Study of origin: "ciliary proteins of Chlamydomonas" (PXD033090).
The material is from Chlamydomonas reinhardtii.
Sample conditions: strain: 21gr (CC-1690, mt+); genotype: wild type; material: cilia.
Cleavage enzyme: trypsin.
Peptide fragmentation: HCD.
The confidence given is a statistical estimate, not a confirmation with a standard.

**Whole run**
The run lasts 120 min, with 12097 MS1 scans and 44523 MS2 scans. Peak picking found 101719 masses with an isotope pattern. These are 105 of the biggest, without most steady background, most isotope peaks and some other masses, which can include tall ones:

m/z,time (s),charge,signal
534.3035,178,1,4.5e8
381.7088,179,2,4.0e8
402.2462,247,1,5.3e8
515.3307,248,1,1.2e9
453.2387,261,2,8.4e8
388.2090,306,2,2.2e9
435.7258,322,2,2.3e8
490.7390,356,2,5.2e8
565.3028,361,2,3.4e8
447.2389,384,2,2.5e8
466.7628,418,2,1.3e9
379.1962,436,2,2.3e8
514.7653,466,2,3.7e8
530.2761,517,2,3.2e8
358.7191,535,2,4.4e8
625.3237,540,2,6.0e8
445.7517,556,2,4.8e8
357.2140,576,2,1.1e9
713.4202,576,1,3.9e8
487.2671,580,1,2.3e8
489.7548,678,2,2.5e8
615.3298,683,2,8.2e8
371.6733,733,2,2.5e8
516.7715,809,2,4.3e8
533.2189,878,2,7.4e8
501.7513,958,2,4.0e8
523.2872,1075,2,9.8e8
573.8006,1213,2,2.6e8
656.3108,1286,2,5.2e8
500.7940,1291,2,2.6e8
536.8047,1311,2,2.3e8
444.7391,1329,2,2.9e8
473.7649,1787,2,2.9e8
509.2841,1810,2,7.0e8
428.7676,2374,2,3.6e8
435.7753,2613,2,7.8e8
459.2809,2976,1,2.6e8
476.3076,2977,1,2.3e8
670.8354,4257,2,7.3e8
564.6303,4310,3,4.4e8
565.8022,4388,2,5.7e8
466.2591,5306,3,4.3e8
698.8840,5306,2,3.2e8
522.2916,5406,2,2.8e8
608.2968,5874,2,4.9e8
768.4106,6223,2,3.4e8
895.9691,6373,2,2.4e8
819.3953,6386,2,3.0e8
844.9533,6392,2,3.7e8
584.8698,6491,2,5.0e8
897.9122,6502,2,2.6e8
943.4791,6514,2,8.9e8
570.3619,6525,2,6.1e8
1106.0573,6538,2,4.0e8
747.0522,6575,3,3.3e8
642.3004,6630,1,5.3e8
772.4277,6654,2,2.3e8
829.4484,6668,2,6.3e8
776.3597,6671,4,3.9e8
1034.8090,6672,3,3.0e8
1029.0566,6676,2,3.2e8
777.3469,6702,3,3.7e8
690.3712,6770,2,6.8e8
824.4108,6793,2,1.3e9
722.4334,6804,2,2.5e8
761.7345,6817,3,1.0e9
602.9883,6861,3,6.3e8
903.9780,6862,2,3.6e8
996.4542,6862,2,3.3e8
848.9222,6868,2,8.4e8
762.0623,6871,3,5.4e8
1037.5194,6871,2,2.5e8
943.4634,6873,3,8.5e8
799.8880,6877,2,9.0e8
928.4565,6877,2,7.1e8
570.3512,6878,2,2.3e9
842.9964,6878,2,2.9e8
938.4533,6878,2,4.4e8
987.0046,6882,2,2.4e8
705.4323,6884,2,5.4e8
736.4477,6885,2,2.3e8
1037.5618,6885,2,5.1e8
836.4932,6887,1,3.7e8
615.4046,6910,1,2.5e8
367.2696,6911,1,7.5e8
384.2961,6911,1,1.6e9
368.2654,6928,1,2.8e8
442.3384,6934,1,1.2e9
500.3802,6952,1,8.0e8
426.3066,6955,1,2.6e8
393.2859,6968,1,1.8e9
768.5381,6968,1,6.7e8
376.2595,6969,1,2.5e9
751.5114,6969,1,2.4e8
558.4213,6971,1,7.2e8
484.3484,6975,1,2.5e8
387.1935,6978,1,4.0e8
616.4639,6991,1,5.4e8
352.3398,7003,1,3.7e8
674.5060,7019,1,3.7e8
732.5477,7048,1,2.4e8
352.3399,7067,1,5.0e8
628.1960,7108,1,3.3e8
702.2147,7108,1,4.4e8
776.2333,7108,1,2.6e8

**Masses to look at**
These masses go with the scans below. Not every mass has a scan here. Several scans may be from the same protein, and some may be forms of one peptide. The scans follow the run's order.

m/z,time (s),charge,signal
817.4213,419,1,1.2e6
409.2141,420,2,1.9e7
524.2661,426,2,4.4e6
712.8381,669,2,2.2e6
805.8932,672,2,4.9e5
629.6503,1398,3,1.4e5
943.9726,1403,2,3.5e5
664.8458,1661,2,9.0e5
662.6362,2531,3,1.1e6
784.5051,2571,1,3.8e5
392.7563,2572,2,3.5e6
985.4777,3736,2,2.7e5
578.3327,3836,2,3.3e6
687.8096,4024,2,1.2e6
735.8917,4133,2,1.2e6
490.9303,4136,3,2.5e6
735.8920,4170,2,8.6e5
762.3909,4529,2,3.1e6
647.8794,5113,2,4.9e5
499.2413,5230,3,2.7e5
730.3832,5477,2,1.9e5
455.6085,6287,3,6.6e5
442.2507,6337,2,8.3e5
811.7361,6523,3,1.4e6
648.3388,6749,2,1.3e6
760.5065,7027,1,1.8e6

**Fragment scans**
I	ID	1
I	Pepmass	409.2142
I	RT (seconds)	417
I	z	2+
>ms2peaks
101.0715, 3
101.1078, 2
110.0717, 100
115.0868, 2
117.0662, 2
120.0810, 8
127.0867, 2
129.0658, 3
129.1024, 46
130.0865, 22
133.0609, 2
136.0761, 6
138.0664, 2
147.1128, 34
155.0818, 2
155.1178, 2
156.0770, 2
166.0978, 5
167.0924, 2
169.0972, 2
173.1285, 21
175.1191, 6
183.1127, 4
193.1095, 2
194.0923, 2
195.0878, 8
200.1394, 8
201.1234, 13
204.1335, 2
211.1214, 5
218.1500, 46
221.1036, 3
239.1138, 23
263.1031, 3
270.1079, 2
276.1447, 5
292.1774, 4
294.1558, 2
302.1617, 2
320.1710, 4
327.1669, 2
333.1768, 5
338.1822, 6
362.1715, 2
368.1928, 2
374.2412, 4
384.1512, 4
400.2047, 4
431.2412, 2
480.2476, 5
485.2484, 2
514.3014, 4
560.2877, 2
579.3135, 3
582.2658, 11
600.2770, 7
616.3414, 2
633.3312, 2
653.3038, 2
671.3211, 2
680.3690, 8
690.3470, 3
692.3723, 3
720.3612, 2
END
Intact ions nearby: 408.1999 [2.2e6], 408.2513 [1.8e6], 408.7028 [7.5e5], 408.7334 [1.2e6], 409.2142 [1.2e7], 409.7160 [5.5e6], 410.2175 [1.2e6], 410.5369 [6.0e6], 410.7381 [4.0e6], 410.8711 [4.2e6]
Likeliest peptide: HTVFDAK
Match probability: 99%
From: Heat shock 70 kDa protein (HSP70, P25840)
Annotation:
147.11 → y1+
218.15 → y2+
333.18 → y3+
480.25 → y4+
579.31 → y5+
239.11 → b2+
338.18 → b3+
485.25 → b4+
600.28 → b5+
671.32 → b6+
129.10 → y1-H2O+
130.09 → y1-NH3+
200.14 → y2-H2O+
201.12 → y2-NH3+
221.10 → b2-H2O+
320.17 → b3-H2O+
582.27 → b5-H2O+
653.30 → b6-H2O+
211.12 → a2+
400.20 → precursor-H2O++
263.10 → int. FD
362.17 → int. VFD
101.11 → imm(K)
110.07 → imm(H)
120.08 → imm(F)

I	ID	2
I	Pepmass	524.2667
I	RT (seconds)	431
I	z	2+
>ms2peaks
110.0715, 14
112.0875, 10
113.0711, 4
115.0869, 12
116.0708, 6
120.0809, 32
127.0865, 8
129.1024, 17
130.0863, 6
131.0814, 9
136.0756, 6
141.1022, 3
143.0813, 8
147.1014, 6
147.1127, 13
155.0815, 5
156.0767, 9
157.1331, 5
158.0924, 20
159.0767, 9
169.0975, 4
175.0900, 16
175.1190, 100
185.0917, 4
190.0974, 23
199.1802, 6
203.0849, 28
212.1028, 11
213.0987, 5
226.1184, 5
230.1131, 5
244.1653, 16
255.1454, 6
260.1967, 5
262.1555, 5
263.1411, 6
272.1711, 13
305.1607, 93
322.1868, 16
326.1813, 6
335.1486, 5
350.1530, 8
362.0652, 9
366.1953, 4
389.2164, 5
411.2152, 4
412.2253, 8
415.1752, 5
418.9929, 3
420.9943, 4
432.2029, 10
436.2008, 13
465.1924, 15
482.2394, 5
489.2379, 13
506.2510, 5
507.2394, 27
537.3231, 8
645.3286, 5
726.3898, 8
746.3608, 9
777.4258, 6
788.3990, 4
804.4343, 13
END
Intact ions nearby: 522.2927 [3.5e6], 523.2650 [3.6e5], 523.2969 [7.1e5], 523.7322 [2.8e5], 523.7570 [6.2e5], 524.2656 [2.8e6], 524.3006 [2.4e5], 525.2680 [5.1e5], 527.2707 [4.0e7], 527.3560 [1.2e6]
Likeliest peptide: no peptide assigned

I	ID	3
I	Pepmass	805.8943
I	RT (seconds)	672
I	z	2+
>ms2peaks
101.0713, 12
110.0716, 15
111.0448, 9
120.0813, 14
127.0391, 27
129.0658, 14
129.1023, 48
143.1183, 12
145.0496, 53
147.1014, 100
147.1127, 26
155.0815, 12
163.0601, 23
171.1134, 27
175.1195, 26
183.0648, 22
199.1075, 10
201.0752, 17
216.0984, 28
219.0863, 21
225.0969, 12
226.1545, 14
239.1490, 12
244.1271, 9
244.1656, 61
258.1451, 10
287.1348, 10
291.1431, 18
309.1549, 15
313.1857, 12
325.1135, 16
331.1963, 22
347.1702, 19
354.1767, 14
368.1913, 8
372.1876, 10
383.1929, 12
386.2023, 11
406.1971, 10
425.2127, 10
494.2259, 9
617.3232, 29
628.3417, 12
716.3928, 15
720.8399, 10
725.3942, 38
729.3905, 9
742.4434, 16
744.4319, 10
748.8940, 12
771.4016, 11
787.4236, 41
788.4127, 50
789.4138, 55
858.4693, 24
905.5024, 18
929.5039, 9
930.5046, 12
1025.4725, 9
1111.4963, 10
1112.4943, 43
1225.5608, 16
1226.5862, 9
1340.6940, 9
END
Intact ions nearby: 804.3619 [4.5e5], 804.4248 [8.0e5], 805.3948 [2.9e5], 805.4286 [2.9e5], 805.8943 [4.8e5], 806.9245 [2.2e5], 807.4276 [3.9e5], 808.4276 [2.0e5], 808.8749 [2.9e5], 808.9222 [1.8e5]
Likeliest peptide: VASQLSASDKESMEK picked at isotope +1
Match probability: 65%
From: Heat shock 70 kDa protein (HSP70, P25840), if the peptide is right
Annotation:
147.11 → y1+
494.23 → y4+
1111.50 → y10+
171.11 → b2+
258.15 → b3+
386.20 → b4+
129.10 → y1-H2O+
368.19 → b4-H2O+
143.12 → a2+
101.07 → imm(Q)
1112.49 → y10+ isotope

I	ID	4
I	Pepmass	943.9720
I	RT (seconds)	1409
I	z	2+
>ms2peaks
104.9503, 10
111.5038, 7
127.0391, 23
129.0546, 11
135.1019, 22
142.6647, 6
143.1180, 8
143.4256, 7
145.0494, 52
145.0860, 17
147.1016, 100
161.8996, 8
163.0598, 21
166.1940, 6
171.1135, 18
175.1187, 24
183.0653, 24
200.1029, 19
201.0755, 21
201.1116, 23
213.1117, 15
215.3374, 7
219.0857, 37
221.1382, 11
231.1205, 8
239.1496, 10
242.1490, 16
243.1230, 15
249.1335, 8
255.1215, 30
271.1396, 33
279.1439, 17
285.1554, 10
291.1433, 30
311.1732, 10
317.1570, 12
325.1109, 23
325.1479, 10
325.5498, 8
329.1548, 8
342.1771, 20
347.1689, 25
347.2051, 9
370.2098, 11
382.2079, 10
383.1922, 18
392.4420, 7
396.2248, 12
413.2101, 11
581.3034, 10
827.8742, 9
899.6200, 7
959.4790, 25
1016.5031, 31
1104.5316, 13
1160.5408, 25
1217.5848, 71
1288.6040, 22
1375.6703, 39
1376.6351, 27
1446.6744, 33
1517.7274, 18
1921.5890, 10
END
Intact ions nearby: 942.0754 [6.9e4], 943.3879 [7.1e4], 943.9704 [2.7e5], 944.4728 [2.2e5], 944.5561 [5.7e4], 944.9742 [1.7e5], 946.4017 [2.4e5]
Likeliest peptide: VAAQAASAGGSGPGGGSGSLTAR
Match probability: 99%
From: Uncharacterized protein (CHLRE_13g562100v5, A0A2K3CZ02)
Annotation:
175.12 → y1+
347.21 → y3+
959.48 → y11+
1016.50 → y12+
1217.58 → y15+
1288.60 → y16+
1375.67 → y17+
1446.67 → y18+
1517.73 → y19+
171.11 → b2+
242.15 → b3+
370.21 → b4+
581.30 → b7-H2O+
143.12 → a2+
271.14 → int. AAQ
342.18 → int. AAQA

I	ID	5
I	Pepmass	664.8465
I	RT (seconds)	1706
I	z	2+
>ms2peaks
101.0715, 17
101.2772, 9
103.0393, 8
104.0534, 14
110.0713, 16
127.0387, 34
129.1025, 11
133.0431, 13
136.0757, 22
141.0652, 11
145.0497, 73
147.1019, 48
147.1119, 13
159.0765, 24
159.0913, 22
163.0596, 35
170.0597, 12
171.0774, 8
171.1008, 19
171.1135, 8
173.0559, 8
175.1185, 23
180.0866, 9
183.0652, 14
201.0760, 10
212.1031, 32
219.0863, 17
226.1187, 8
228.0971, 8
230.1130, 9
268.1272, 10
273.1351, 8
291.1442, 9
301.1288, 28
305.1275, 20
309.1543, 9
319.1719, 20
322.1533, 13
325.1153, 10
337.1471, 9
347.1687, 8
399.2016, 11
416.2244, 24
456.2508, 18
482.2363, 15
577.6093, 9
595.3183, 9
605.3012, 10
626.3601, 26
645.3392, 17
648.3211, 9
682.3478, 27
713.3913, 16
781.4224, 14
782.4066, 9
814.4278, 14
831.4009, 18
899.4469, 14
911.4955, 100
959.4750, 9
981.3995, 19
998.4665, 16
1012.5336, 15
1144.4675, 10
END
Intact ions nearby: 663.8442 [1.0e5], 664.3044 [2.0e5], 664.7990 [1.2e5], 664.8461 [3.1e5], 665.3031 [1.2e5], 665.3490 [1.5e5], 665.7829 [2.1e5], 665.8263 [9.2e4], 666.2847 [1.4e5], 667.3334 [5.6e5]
Likeliest peptide: GTASTPTSPLPGSR
Match probability: 99%
From: Uncharacterized protein (CHLRE_13g562100v5, A0A2K3CZ02)
Annotation:
175.12 → y1+
319.17 → y3+
416.22 → y4+
626.36 → y6+
713.39 → y7+
911.50 → y9+
456.25 → y9++
1012.53 → y10+
159.08 → b2+
230.11 → b3+
399.20 → y4-NH3+
141.07 → b2-H2O+
212.10 → b3-H2O+

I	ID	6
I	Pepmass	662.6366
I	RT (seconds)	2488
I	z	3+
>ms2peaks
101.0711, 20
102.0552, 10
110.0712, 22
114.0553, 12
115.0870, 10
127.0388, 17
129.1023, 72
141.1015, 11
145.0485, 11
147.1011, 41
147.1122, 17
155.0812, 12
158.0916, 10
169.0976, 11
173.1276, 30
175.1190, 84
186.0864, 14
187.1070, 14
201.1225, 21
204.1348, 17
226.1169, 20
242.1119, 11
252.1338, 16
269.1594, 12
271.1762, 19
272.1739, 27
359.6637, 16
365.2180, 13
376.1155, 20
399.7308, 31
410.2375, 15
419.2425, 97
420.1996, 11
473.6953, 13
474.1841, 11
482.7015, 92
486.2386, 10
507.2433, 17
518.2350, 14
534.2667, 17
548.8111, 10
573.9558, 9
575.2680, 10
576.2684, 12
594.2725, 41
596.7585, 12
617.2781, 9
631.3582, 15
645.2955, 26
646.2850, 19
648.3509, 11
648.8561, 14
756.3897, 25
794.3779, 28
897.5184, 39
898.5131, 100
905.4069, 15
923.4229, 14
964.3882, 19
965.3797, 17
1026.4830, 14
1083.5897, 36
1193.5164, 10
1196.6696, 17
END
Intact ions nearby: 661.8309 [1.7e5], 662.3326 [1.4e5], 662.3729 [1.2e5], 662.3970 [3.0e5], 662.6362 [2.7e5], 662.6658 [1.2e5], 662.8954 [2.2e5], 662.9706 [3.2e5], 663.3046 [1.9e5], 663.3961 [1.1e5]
Likeliest peptide: [Acetyl]-AQTHHTMDVESLSSSEGK
Match probability: 99%
From: GPR1/FUN34/yaaH family protein (CHLRE_17g702900v5, A0A2K3CP17)
Annotation:
147.11 → y1+
204.13 → y2+
507.24 → y5+
594.27 → y6+
794.38 → y8+
923.42 → y9+
114.06 → b1+
242.11 → b2+
617.28 → b5+
359.66 → b6++
964.39 → b8+
482.70 → b8++
596.76 → b10++
129.10 → y1-H2O+
187.11 → y2-NH3+
576.27 → y6-H2O+
905.41 → y9-H2O+
473.70 → b8-H2O++
474.18 → b8-NH3++
101.07 → imm(Q)
102.06 → imm(E)
110.07 → imm(H)

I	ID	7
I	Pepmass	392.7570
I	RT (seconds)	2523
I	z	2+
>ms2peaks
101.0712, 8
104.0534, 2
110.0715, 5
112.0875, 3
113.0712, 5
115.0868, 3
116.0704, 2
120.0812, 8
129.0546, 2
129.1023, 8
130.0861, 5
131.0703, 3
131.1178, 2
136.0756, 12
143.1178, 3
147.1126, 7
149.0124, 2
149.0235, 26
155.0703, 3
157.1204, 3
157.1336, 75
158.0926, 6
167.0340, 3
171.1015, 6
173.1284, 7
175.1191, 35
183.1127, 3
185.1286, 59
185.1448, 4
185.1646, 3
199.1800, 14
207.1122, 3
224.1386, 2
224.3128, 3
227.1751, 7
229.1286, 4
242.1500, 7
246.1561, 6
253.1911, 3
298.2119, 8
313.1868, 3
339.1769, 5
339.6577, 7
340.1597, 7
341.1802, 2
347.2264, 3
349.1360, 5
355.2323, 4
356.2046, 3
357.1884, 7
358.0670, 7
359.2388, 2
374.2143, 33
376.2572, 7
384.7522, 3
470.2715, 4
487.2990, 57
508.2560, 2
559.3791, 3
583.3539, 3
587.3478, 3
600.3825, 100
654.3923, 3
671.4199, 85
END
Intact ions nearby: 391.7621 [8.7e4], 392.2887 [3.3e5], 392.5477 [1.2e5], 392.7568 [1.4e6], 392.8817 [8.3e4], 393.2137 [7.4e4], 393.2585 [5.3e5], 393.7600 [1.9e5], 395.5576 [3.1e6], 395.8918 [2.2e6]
Likeliest peptide: IALLQAR
Match probability: 90%
Annotation:
175.12 → y1+
246.16 → y2+
374.21 → y3+
487.30 → y4+
600.38 → y5+
671.42 → y6+
185.13 → b2+
298.21 → b3+
158.09 → y1-NH3+
229.13 → y2-NH3+
356.20 → y3-H2O+
357.19 → y3-NH3+
470.27 → y4-NH3+
583.35 → y5-NH3+
654.39 → y6-NH3+
157.13 → a2+
199.18 → int. LL-CO
227.18 → int. LL
242.15 → int. LQ
313.19 → int. LQA
355.23 → int. LLQ
101.07 → imm(Q)
112.09 → imm(R-NH3)

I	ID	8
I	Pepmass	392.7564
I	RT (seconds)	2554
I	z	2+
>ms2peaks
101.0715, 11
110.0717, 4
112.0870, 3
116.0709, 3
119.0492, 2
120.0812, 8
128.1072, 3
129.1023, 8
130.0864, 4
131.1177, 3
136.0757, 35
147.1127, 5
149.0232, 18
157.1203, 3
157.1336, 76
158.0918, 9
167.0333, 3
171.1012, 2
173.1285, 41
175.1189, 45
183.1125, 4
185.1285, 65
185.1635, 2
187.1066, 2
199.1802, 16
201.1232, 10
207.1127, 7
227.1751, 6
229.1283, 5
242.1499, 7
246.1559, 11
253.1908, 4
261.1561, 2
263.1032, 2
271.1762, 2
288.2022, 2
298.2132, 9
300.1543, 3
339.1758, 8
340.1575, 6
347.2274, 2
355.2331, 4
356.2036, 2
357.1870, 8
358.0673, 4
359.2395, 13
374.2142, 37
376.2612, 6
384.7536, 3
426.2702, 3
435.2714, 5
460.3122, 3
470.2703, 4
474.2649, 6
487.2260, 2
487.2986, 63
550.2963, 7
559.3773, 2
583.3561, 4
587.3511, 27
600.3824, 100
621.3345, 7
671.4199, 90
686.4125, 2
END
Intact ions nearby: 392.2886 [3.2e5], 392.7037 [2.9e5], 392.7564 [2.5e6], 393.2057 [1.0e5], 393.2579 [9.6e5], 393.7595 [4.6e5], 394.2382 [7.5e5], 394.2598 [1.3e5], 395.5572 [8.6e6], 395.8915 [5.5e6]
The same precursor as scan 7. The peaks in common include scan 7's b2+, b3+, y1+, y2+, y3+, y4+, y5+ and y6+.
Likeliest peptide: IALLQAR
Match probability: 90%
Annotation:
175.12 → y1+
246.16 → y2+
374.21 → y3+
487.30 → y4+
600.38 → y5+
671.42 → y6+
185.13 → b2+
298.21 → b3+
158.09 → y1-NH3+
229.13 → y2-NH3+
356.20 → y3-H2O+
357.19 → y3-NH3+
470.27 → y4-NH3+
583.36 → y5-NH3+
157.13 → a2+
199.18 → int. LL-CO
227.18 → int. LL
242.15 → int. LQ
355.23 → int. LLQ
426.27 → int. ALLQ
101.07 → imm(Q)
112.09 → imm(R-NH3)

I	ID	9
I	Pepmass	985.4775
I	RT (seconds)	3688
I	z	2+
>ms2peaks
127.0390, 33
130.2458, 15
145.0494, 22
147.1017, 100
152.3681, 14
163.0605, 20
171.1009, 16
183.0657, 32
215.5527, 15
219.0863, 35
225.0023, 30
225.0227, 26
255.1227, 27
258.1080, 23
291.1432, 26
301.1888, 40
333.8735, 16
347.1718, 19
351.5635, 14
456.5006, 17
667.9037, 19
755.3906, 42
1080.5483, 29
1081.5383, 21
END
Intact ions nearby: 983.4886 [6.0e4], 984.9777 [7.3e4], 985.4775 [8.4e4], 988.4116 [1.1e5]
Likeliest peptide: unknown

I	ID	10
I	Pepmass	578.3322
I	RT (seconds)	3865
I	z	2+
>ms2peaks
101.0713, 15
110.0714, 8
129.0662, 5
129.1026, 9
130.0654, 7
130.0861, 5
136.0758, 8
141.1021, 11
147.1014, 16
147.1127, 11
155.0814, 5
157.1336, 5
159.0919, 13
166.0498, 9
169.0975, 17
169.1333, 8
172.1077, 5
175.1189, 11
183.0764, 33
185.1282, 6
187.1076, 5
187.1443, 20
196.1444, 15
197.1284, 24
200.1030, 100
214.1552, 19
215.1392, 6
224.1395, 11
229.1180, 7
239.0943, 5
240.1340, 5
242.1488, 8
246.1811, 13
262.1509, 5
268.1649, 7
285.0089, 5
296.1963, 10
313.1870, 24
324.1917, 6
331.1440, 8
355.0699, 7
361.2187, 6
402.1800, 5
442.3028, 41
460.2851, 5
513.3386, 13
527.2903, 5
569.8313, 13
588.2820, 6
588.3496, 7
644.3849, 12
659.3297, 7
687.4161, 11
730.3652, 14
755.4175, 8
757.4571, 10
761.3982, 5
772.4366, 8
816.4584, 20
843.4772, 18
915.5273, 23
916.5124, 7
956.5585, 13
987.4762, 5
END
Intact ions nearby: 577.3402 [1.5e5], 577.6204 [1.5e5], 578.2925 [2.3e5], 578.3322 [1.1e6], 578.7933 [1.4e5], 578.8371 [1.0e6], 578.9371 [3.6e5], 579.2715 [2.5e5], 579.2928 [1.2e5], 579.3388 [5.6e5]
Likeliest peptide: AQLAQMAPVVK
Match probability: 99%
From: GPR1/FUN34/yaaH family protein (CHLRE_17g702900v5, A0A2K3CP17)
Annotation:
147.11 → y1+
246.18 → y2+
442.30 → y4+
513.34 → y5+
644.38 → y6+
772.44 → y7+
843.48 → y8+
956.56 → y9+
200.10 → b2+
313.19 → b3+
129.10 → y1-H2O+
130.09 → y1-NH3+
755.42 → y7-NH3+
183.08 → b2-NH3+
172.11 → a2+
268.16 → int. APV
296.20 → int. PVV
331.14 → int. AQM
402.18 → int. AQMA
101.07 → imm(Q)
Likely also present: QLVEVQVVSR (2+, m/z 578.84): y1+ 175.12, b2+ 242.15, y2+ 262.15, y3+ 361.22, y4+ 460.29, y5+ 588.35, y6+ 687.42, y7+ 816.46, y8+ 915.53

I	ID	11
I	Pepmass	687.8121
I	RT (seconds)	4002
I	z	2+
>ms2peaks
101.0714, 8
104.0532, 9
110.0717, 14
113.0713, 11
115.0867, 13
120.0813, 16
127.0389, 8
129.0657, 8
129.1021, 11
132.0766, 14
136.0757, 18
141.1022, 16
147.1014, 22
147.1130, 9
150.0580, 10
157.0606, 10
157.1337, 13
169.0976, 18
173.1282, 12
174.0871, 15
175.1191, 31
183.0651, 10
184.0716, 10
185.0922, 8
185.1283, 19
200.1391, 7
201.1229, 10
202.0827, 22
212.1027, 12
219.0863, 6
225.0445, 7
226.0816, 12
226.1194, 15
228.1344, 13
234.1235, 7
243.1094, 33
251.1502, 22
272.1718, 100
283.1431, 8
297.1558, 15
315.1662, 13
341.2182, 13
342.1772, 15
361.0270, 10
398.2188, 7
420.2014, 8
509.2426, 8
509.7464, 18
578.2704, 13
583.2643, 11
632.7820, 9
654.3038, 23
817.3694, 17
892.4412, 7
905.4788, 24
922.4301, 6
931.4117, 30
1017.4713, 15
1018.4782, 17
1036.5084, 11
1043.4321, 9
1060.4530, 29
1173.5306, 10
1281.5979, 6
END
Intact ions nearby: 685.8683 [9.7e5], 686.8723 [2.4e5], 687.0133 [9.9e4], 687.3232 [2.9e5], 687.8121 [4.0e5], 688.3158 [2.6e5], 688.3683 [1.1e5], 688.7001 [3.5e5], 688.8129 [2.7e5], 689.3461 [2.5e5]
Likeliest peptide: NSLENYAYNMR
Match probability: 99%
From: Heat shock 70 kDa protein (HSP70, P25840)
Annotation:
175.12 → y1+
420.20 → y3+
583.26 → y4+
654.30 → y5+
817.37 → y6+
931.41 → y7+
1060.45 → y8+
1173.53 → y9+
202.08 → b2+
315.17 → b3+
1043.43 → y8-NH3+
578.27 → y9-H2O++
184.07 → b2-H2O+
297.16 → b3-H2O+
174.09 → a2+
104.05 → imm(M)
136.08 → imm(Y)

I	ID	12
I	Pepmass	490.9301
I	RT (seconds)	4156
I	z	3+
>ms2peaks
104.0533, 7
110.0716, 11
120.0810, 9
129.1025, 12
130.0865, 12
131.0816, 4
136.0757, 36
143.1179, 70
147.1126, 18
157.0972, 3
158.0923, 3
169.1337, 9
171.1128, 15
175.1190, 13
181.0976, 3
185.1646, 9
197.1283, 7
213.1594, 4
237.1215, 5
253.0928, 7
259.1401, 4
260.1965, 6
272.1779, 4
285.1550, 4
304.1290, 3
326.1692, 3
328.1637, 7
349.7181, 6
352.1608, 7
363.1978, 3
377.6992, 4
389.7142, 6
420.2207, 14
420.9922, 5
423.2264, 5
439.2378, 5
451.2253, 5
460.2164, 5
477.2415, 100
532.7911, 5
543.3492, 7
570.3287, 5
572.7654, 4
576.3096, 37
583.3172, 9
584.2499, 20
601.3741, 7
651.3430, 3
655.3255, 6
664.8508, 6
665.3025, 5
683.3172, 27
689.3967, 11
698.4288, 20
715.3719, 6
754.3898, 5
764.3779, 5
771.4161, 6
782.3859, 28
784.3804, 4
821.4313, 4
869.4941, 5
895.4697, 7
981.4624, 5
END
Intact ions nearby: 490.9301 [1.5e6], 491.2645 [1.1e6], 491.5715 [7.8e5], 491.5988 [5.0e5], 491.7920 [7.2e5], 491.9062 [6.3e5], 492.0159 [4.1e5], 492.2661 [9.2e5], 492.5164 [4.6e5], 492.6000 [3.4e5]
Likeliest peptide: MTVHDVVLVGGSTR
Match probability: 99%
From: Heat shock 70 kDa protein (HSP70, P25840)
Annotation:
175.12 → y1+
363.20 → y3+
420.22 → y4+
477.24 → y5+
576.31 → y6+
689.40 → y7+
584.25 → b5+
683.32 → b6+
782.39 → b7+
895.47 → b8+
158.09 → y1-NH3+
259.14 → y2-NH3+
460.22 → y5-NH3+
665.30 → b6-H2O+
764.38 → b7-H2O+
439.24 → b8-H2O++
655.33 → a6+
754.39 → a7+
129.10 → int. VG-CO
157.10 → int. VG
185.16 → int. VL-CO
213.16 → int. VL
253.09 → int. HD
352.16 → int. VHD
104.05 → imm(M)
110.07 → imm(H)
Likely also present: LGNPPMIIK (2+, m/z 491.79): y1+ 147.11, b2+ 171.11, y2+ 260.20, b3+ 285.16, y5+ 601.37, y6+ 698.43, y8+ 869.49

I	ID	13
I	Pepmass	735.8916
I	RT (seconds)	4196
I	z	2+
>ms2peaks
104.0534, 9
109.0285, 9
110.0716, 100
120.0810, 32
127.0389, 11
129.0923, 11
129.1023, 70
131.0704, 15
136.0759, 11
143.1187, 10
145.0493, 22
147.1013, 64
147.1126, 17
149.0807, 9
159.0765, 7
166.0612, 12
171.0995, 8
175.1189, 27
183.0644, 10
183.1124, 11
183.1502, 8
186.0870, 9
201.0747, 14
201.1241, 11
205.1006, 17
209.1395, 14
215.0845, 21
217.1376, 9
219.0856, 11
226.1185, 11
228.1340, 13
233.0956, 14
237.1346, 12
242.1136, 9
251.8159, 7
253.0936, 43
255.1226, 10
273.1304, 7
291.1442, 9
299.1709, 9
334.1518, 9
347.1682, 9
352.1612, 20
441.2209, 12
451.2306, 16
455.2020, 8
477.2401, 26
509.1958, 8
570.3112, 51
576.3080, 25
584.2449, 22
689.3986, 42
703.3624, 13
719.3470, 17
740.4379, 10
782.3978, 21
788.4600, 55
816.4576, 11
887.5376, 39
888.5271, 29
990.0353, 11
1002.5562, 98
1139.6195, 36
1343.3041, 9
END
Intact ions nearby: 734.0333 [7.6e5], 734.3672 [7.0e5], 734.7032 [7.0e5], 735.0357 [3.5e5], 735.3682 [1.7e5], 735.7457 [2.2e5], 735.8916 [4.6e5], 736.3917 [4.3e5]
Same neutral mass as scan 12, at another charge. Shared peaks include scan 12's b5+, b7+, y1+, y5+, y6+ and y7+.
Likeliest peptide: MTVHDVVLVGGSTR
Match probability: 99%
From: Heat shock 70 kDa protein (HSP70, P25840)
Annotation:
175.12 → y1+
477.24 → y5+
576.31 → y6+
689.40 → y7+
788.46 → y8+
887.54 → y9+
1002.56 → y10+
1139.62 → y11+
570.31 → y11++
233.10 → b2+
584.24 → b5+
782.40 → b7+
215.08 → b2-H2O+
205.10 → a2+
183.11 → int. TV-H2O
201.12 → int. TV
209.14 → int. VH-CO
237.13 → int. VH
253.09 → int. HD
352.16 → int. VHD
451.23 → int. VHDV
104.05 → imm(M)
110.07 → imm(H)

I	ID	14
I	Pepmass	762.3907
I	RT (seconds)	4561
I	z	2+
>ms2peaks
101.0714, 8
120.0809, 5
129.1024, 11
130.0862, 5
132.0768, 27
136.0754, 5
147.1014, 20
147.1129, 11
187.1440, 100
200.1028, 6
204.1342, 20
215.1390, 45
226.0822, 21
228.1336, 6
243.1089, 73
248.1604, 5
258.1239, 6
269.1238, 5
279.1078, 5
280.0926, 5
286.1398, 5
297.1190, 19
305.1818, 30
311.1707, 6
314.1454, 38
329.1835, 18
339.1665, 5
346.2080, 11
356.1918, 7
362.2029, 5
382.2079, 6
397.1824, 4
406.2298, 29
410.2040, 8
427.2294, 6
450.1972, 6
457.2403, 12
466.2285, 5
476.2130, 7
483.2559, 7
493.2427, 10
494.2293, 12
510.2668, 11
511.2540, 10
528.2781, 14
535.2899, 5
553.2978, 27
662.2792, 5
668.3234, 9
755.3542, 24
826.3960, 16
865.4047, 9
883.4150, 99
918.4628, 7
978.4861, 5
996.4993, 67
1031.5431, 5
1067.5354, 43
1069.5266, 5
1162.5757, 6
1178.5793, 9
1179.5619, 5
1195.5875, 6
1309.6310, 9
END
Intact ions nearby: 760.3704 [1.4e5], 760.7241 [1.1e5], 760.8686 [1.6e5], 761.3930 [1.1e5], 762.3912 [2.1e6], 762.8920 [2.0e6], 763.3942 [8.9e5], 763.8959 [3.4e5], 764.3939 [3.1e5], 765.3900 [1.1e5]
Likeliest peptide: no confident match

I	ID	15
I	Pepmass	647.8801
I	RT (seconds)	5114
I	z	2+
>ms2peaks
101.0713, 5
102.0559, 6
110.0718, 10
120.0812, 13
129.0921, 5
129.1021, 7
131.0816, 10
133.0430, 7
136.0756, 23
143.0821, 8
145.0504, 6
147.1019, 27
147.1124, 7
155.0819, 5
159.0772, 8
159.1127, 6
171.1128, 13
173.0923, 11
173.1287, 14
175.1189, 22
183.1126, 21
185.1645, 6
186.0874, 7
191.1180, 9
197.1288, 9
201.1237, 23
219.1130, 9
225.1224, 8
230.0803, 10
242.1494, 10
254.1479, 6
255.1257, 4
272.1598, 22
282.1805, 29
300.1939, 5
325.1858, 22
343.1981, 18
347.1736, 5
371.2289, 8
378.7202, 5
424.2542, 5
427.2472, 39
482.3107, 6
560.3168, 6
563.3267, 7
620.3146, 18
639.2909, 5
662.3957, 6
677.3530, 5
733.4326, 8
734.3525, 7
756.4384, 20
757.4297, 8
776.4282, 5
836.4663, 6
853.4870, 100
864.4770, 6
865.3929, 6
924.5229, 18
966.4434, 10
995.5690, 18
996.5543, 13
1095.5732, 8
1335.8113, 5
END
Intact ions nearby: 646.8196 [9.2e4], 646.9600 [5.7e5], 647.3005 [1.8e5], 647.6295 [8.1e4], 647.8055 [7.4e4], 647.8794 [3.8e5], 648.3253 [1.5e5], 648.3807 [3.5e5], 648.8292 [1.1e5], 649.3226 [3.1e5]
Likeliest peptide: VTVAAPPVSLANR
Match probability: 99%
From: Uncharacterized protein (CHLRE_05g244500v5, A0A2K3DS90)
Annotation:
175.12 → y1+
560.32 → y5+
756.44 → y7+
378.72 → y7++
853.49 → y8+
427.25 → y8++
924.52 → y9+
995.57 → y10+
201.12 → b2+
300.19 → b3+
371.23 → b4+
836.47 → y8-NH3+
183.11 → b2-H2O+
282.18 → b3-H2O+
424.25 → b5-H2O+
173.13 → a2+
143.08 → int. AA
171.11 → int. VA
186.09 → int. AN
197.13 → int. PV
242.15 → int. VAA
254.15 → int. TVA-H2O
272.16 → int. TVA
343.20 → int. TVAA

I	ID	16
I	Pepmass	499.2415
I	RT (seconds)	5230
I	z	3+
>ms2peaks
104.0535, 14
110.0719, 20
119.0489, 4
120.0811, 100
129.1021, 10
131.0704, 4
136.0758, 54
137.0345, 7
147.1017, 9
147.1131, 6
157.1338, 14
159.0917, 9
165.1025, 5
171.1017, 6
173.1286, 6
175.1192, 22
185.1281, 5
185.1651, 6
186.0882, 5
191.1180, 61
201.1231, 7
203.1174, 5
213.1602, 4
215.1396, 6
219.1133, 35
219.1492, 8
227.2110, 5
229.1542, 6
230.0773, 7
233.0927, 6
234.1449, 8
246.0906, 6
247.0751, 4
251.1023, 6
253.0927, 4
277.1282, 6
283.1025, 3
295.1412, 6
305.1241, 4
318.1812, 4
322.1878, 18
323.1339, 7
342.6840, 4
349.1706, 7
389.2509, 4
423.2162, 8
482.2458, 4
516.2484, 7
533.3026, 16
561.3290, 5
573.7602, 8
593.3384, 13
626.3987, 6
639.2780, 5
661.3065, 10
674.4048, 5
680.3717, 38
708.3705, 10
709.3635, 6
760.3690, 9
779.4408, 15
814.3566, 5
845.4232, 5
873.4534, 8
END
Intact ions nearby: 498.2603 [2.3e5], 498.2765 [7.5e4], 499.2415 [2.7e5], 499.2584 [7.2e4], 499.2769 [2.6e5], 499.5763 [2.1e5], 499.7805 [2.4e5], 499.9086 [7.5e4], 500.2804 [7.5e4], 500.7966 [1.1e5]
Likeliest peptide: YDGGMVLVSHDFR
Match probability: 85%
From: ABC transporter domain-containing protein (CHLRE_11g467781v5, A0A2K3D802)
Annotation:
175.12 → y1+
322.19 → y2+
219.11 → y3++
661.31 → y5+
760.37 → y6+
873.45 → y7+
251.10 → a2+
185.17 → int. VL-CO
213.16 → int. VL
230.08 → int. DGG
246.09 → int. GGM
253.09 → int. HD
104.05 → imm(M)
110.07 → imm(H)
120.08 → imm(F)
136.08 → imm(Y)

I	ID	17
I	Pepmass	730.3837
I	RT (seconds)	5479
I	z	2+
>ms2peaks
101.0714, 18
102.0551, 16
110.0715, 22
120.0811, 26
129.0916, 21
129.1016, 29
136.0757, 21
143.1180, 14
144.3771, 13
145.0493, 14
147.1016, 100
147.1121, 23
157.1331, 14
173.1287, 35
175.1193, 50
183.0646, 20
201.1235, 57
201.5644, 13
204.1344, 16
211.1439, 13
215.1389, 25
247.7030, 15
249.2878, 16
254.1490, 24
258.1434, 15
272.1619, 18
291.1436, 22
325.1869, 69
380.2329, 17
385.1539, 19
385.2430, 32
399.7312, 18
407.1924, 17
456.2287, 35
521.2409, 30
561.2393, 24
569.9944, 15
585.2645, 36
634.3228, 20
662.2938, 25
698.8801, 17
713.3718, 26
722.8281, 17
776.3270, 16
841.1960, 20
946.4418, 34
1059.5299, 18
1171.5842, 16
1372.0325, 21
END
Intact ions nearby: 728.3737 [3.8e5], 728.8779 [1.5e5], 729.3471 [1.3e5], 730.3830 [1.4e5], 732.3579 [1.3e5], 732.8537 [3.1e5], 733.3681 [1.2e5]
Likeliest peptide: SIVTLAVNTPEC[Carbamidomethyl]R
Match probability: 99%
From: Dynamin-related GTPase (CHLRE_05g245950v5, A0A2K3DS62)
Annotation:
175.12 → y1+
662.29 → y5+
946.44 → y8+
1059.53 → y9+
201.12 → b2+
173.13 → a2+
385.24 → int. VTLA
102.06 → imm(E)

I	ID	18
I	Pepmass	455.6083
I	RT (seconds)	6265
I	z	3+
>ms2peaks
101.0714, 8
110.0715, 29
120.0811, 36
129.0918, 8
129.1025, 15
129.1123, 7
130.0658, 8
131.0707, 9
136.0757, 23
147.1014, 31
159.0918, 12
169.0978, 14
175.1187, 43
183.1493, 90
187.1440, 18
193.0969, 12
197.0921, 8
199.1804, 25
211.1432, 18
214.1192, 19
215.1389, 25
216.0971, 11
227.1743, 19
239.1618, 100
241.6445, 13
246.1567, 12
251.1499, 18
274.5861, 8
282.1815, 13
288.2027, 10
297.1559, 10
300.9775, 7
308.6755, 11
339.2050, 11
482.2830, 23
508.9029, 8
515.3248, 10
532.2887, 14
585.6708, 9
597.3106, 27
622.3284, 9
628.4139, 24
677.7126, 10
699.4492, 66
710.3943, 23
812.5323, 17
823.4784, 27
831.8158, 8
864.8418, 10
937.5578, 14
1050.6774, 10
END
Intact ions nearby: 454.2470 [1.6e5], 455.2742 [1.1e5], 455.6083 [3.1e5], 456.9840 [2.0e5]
Likeliest peptide: no peptide assigned

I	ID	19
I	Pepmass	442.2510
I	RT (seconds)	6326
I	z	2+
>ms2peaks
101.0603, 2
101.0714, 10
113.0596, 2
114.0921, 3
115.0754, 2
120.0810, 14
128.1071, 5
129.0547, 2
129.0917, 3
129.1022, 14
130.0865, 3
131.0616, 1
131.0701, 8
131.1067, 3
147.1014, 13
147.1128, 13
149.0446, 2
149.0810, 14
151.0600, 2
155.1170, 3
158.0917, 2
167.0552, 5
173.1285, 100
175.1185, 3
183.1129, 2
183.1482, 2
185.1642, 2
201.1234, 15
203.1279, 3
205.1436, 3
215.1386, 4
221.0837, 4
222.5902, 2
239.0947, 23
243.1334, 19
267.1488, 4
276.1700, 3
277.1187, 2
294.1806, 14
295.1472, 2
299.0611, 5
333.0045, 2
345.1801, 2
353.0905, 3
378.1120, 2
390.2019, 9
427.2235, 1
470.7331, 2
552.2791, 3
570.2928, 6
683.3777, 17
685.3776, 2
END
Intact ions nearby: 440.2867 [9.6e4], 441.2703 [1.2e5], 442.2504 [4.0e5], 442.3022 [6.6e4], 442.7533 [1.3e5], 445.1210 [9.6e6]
Likeliest peptide: TVLEFFK
Match probability: 85%
From: ABC transporter domain-containing protein (CHLRE_11g467781v5, A0A2K3D802)
Annotation:
147.11 → y1+
294.18 → y2+
570.29 → y4+
683.38 → y5+
201.12 → b2+
129.10 → y1-H2O+
130.09 → y1-NH3+
276.17 → y2-H2O+
552.28 → y4-H2O+
183.11 → b2-H2O+
173.13 → a2+
215.14 → int. LE-CO
243.13 → int. LE
277.12 → int. EF
390.20 → int. LEF
120.08 → imm(F)

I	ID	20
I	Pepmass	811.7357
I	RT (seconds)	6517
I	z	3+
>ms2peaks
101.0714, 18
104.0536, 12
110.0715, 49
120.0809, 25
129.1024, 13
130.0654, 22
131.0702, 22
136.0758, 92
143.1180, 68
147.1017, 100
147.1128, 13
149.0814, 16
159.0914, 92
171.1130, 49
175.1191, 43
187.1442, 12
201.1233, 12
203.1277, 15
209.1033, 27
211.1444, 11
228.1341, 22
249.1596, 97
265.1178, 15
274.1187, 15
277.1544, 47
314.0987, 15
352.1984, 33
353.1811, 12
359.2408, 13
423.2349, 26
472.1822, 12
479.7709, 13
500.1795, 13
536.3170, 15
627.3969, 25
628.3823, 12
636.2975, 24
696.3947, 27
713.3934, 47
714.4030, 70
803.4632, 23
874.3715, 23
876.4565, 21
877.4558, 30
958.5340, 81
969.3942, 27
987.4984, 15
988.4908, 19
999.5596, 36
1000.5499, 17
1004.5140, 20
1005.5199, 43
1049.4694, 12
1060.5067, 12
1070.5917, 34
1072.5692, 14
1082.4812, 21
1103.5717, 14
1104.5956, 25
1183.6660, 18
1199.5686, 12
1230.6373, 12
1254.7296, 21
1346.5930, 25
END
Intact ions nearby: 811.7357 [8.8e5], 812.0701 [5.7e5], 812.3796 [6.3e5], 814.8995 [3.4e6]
Likeliest peptide: GLGSPSGAHGNNPGGTNPFSPLLER
Match probability: 90%
From: Uncharacterized protein (CHLRE_05g244500v5, A0A2K3DS90)
Annotation:
175.12 → y1+
714.40 → y6+
958.53 → y8+
479.77 → y8++
1072.57 → y9+
1230.64 → y11+
171.11 → b2+
228.13 → b3+
1049.47 → b12+
696.39 → y6-H2O+
143.12 → a2+
110.07 → imm(H)
120.08 → imm(F)

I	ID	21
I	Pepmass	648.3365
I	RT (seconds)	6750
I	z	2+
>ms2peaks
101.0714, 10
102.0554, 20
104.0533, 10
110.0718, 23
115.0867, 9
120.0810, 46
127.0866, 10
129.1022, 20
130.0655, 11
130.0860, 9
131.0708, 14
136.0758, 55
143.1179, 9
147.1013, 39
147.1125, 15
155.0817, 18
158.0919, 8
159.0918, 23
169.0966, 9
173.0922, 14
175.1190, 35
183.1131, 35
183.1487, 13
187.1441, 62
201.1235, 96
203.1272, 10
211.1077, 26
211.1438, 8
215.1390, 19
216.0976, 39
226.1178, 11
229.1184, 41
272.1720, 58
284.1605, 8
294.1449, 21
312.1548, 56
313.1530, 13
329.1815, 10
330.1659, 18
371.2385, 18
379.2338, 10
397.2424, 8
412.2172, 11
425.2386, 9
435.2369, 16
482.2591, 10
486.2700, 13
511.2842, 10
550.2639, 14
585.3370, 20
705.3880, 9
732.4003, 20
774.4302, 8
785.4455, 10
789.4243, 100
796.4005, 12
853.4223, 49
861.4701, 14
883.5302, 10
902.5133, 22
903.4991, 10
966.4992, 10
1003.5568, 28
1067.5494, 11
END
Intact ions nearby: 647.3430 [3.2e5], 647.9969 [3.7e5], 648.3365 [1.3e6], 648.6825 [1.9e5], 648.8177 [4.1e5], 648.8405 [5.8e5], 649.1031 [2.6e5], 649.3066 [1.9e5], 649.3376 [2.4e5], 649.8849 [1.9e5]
Likeliest peptide: EVTLGFVDLM[Oxidation]R
Match probability: 99%
From: Ribulose bisphosphate carboxylase large chain (rbcL, P00877)
Annotation:
175.12 → y1+
435.24 → y3+
550.26 → y4+
796.40 → y6+
853.42 → y7+
966.50 → y8+
1067.55 → y9+
229.12 → b2+
330.17 → b3+
158.09 → y1-NH3+
371.24 → y3-CH4SO+
486.27 → y4-CH4SO+
585.34 → y5-CH4SO+
732.40 → y6-CH4SO+
789.42 → y7-CH4SO+
902.51 → y8-CH4SO+
1003.56 → y9-CH4SO+
211.11 → b2-H2O+
312.15 → b3-H2O+
425.24 → b4-H2O+
482.26 → b5-H2O+
102.06 → a1+
201.12 → a2+
104.05 → imm(M)
120.08 → imm(F)

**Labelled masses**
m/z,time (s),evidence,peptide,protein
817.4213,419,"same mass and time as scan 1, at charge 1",HTVFDAK,HSP70
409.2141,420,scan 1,HTVFDAK,HSP70
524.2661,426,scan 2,unassigned,-
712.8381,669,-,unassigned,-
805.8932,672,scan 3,VASQLSASDKESMEK picked at isotope +1 (uncertain),"HSP70, if the peptide is right"
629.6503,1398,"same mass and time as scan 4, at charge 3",VAAQAASAGGSGPGGGSGSLTAR,Uncharacterized protein (A0A2K3CZ02)
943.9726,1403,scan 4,VAAQAASAGGSGPGGGSGSLTAR,Uncharacterized protein (A0A2K3CZ02)
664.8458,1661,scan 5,GTASTPTSPLPGSR,Uncharacterized protein (A0A2K3CZ02)
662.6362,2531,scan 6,[Acetyl]-AQTHHTMDVESLSSSEGK,GPR1/FUN34/yaaH family protein (A0A2K3CP17)
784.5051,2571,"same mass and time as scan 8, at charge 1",IALLQAR,-
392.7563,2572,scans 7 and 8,IALLQAR,-
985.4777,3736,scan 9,unassigned,-
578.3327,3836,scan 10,AQLAQMAPVVK,GPR1/FUN34/yaaH family protein (A0A2K3CP17)
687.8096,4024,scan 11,NSLENYAYNMR,HSP70
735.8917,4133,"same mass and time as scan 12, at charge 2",MTVHDVVLVGGSTR,HSP70
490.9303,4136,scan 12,MTVHDVVLVGGSTR,HSP70
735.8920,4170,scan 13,MTVHDVVLVGGSTR,HSP70
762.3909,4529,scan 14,unassigned,-
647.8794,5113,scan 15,VTVAAPPVSLANR,Uncharacterized protein (A0A2K3DS90)
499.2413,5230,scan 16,YDGGMVLVSHDFR,ABC transporter domain-containing protein (A0A2K3D802)
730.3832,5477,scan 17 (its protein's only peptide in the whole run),SIVTLAVNTPEC[Carbamidomethyl]R,Dynamin-related GTPase (A0A2K3DS62) (rests on one peptide)
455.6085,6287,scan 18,unassigned,-
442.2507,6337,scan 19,TVLEFFK,ABC transporter domain-containing protein (A0A2K3D802)
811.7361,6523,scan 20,GLGSPSGAHGNNPGGTNPFSPLLER,Uncharacterized protein (A0A2K3DS90)
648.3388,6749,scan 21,EVTLGFVDLM[Oxidation]R,rbcL
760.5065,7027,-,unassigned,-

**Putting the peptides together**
- Scans 1, 11, 12 and 13: 3 peptides of Heat shock 70 kDa protein (HSP70, P25840). These scans cover residues 66-72, 335-348 and 545-555 of its 650 residues. Scan 3 may belong here too.
- Scans 4 and 5: 2 peptides of Uncharacterized protein (CHLRE_13g562100v5, A0A2K3CZ02). These scans cover residues 238-251 and 381-403 of its 448 residues.
- Scans 6 and 10: 2 peptides of GPR1/FUN34/yaaH family protein (CHLRE_17g702900v5, A0A2K3CP17). These scans cover residues 2-19 and 22-32 of its 222 residues.
- Scans 15 and 20: 2 peptides of Uncharacterized protein (CHLRE_05g244500v5, A0A2K3DS90). These scans cover residues 167-191 and 1712-1724 of its 1785 residues.
- Scans 16 and 19: 2 peptides of ABC transporter domain-containing protein (CHLRE_11g467781v5, A0A2K3D802). These scans cover residues 461-467 and 549-561 of its 605 residues.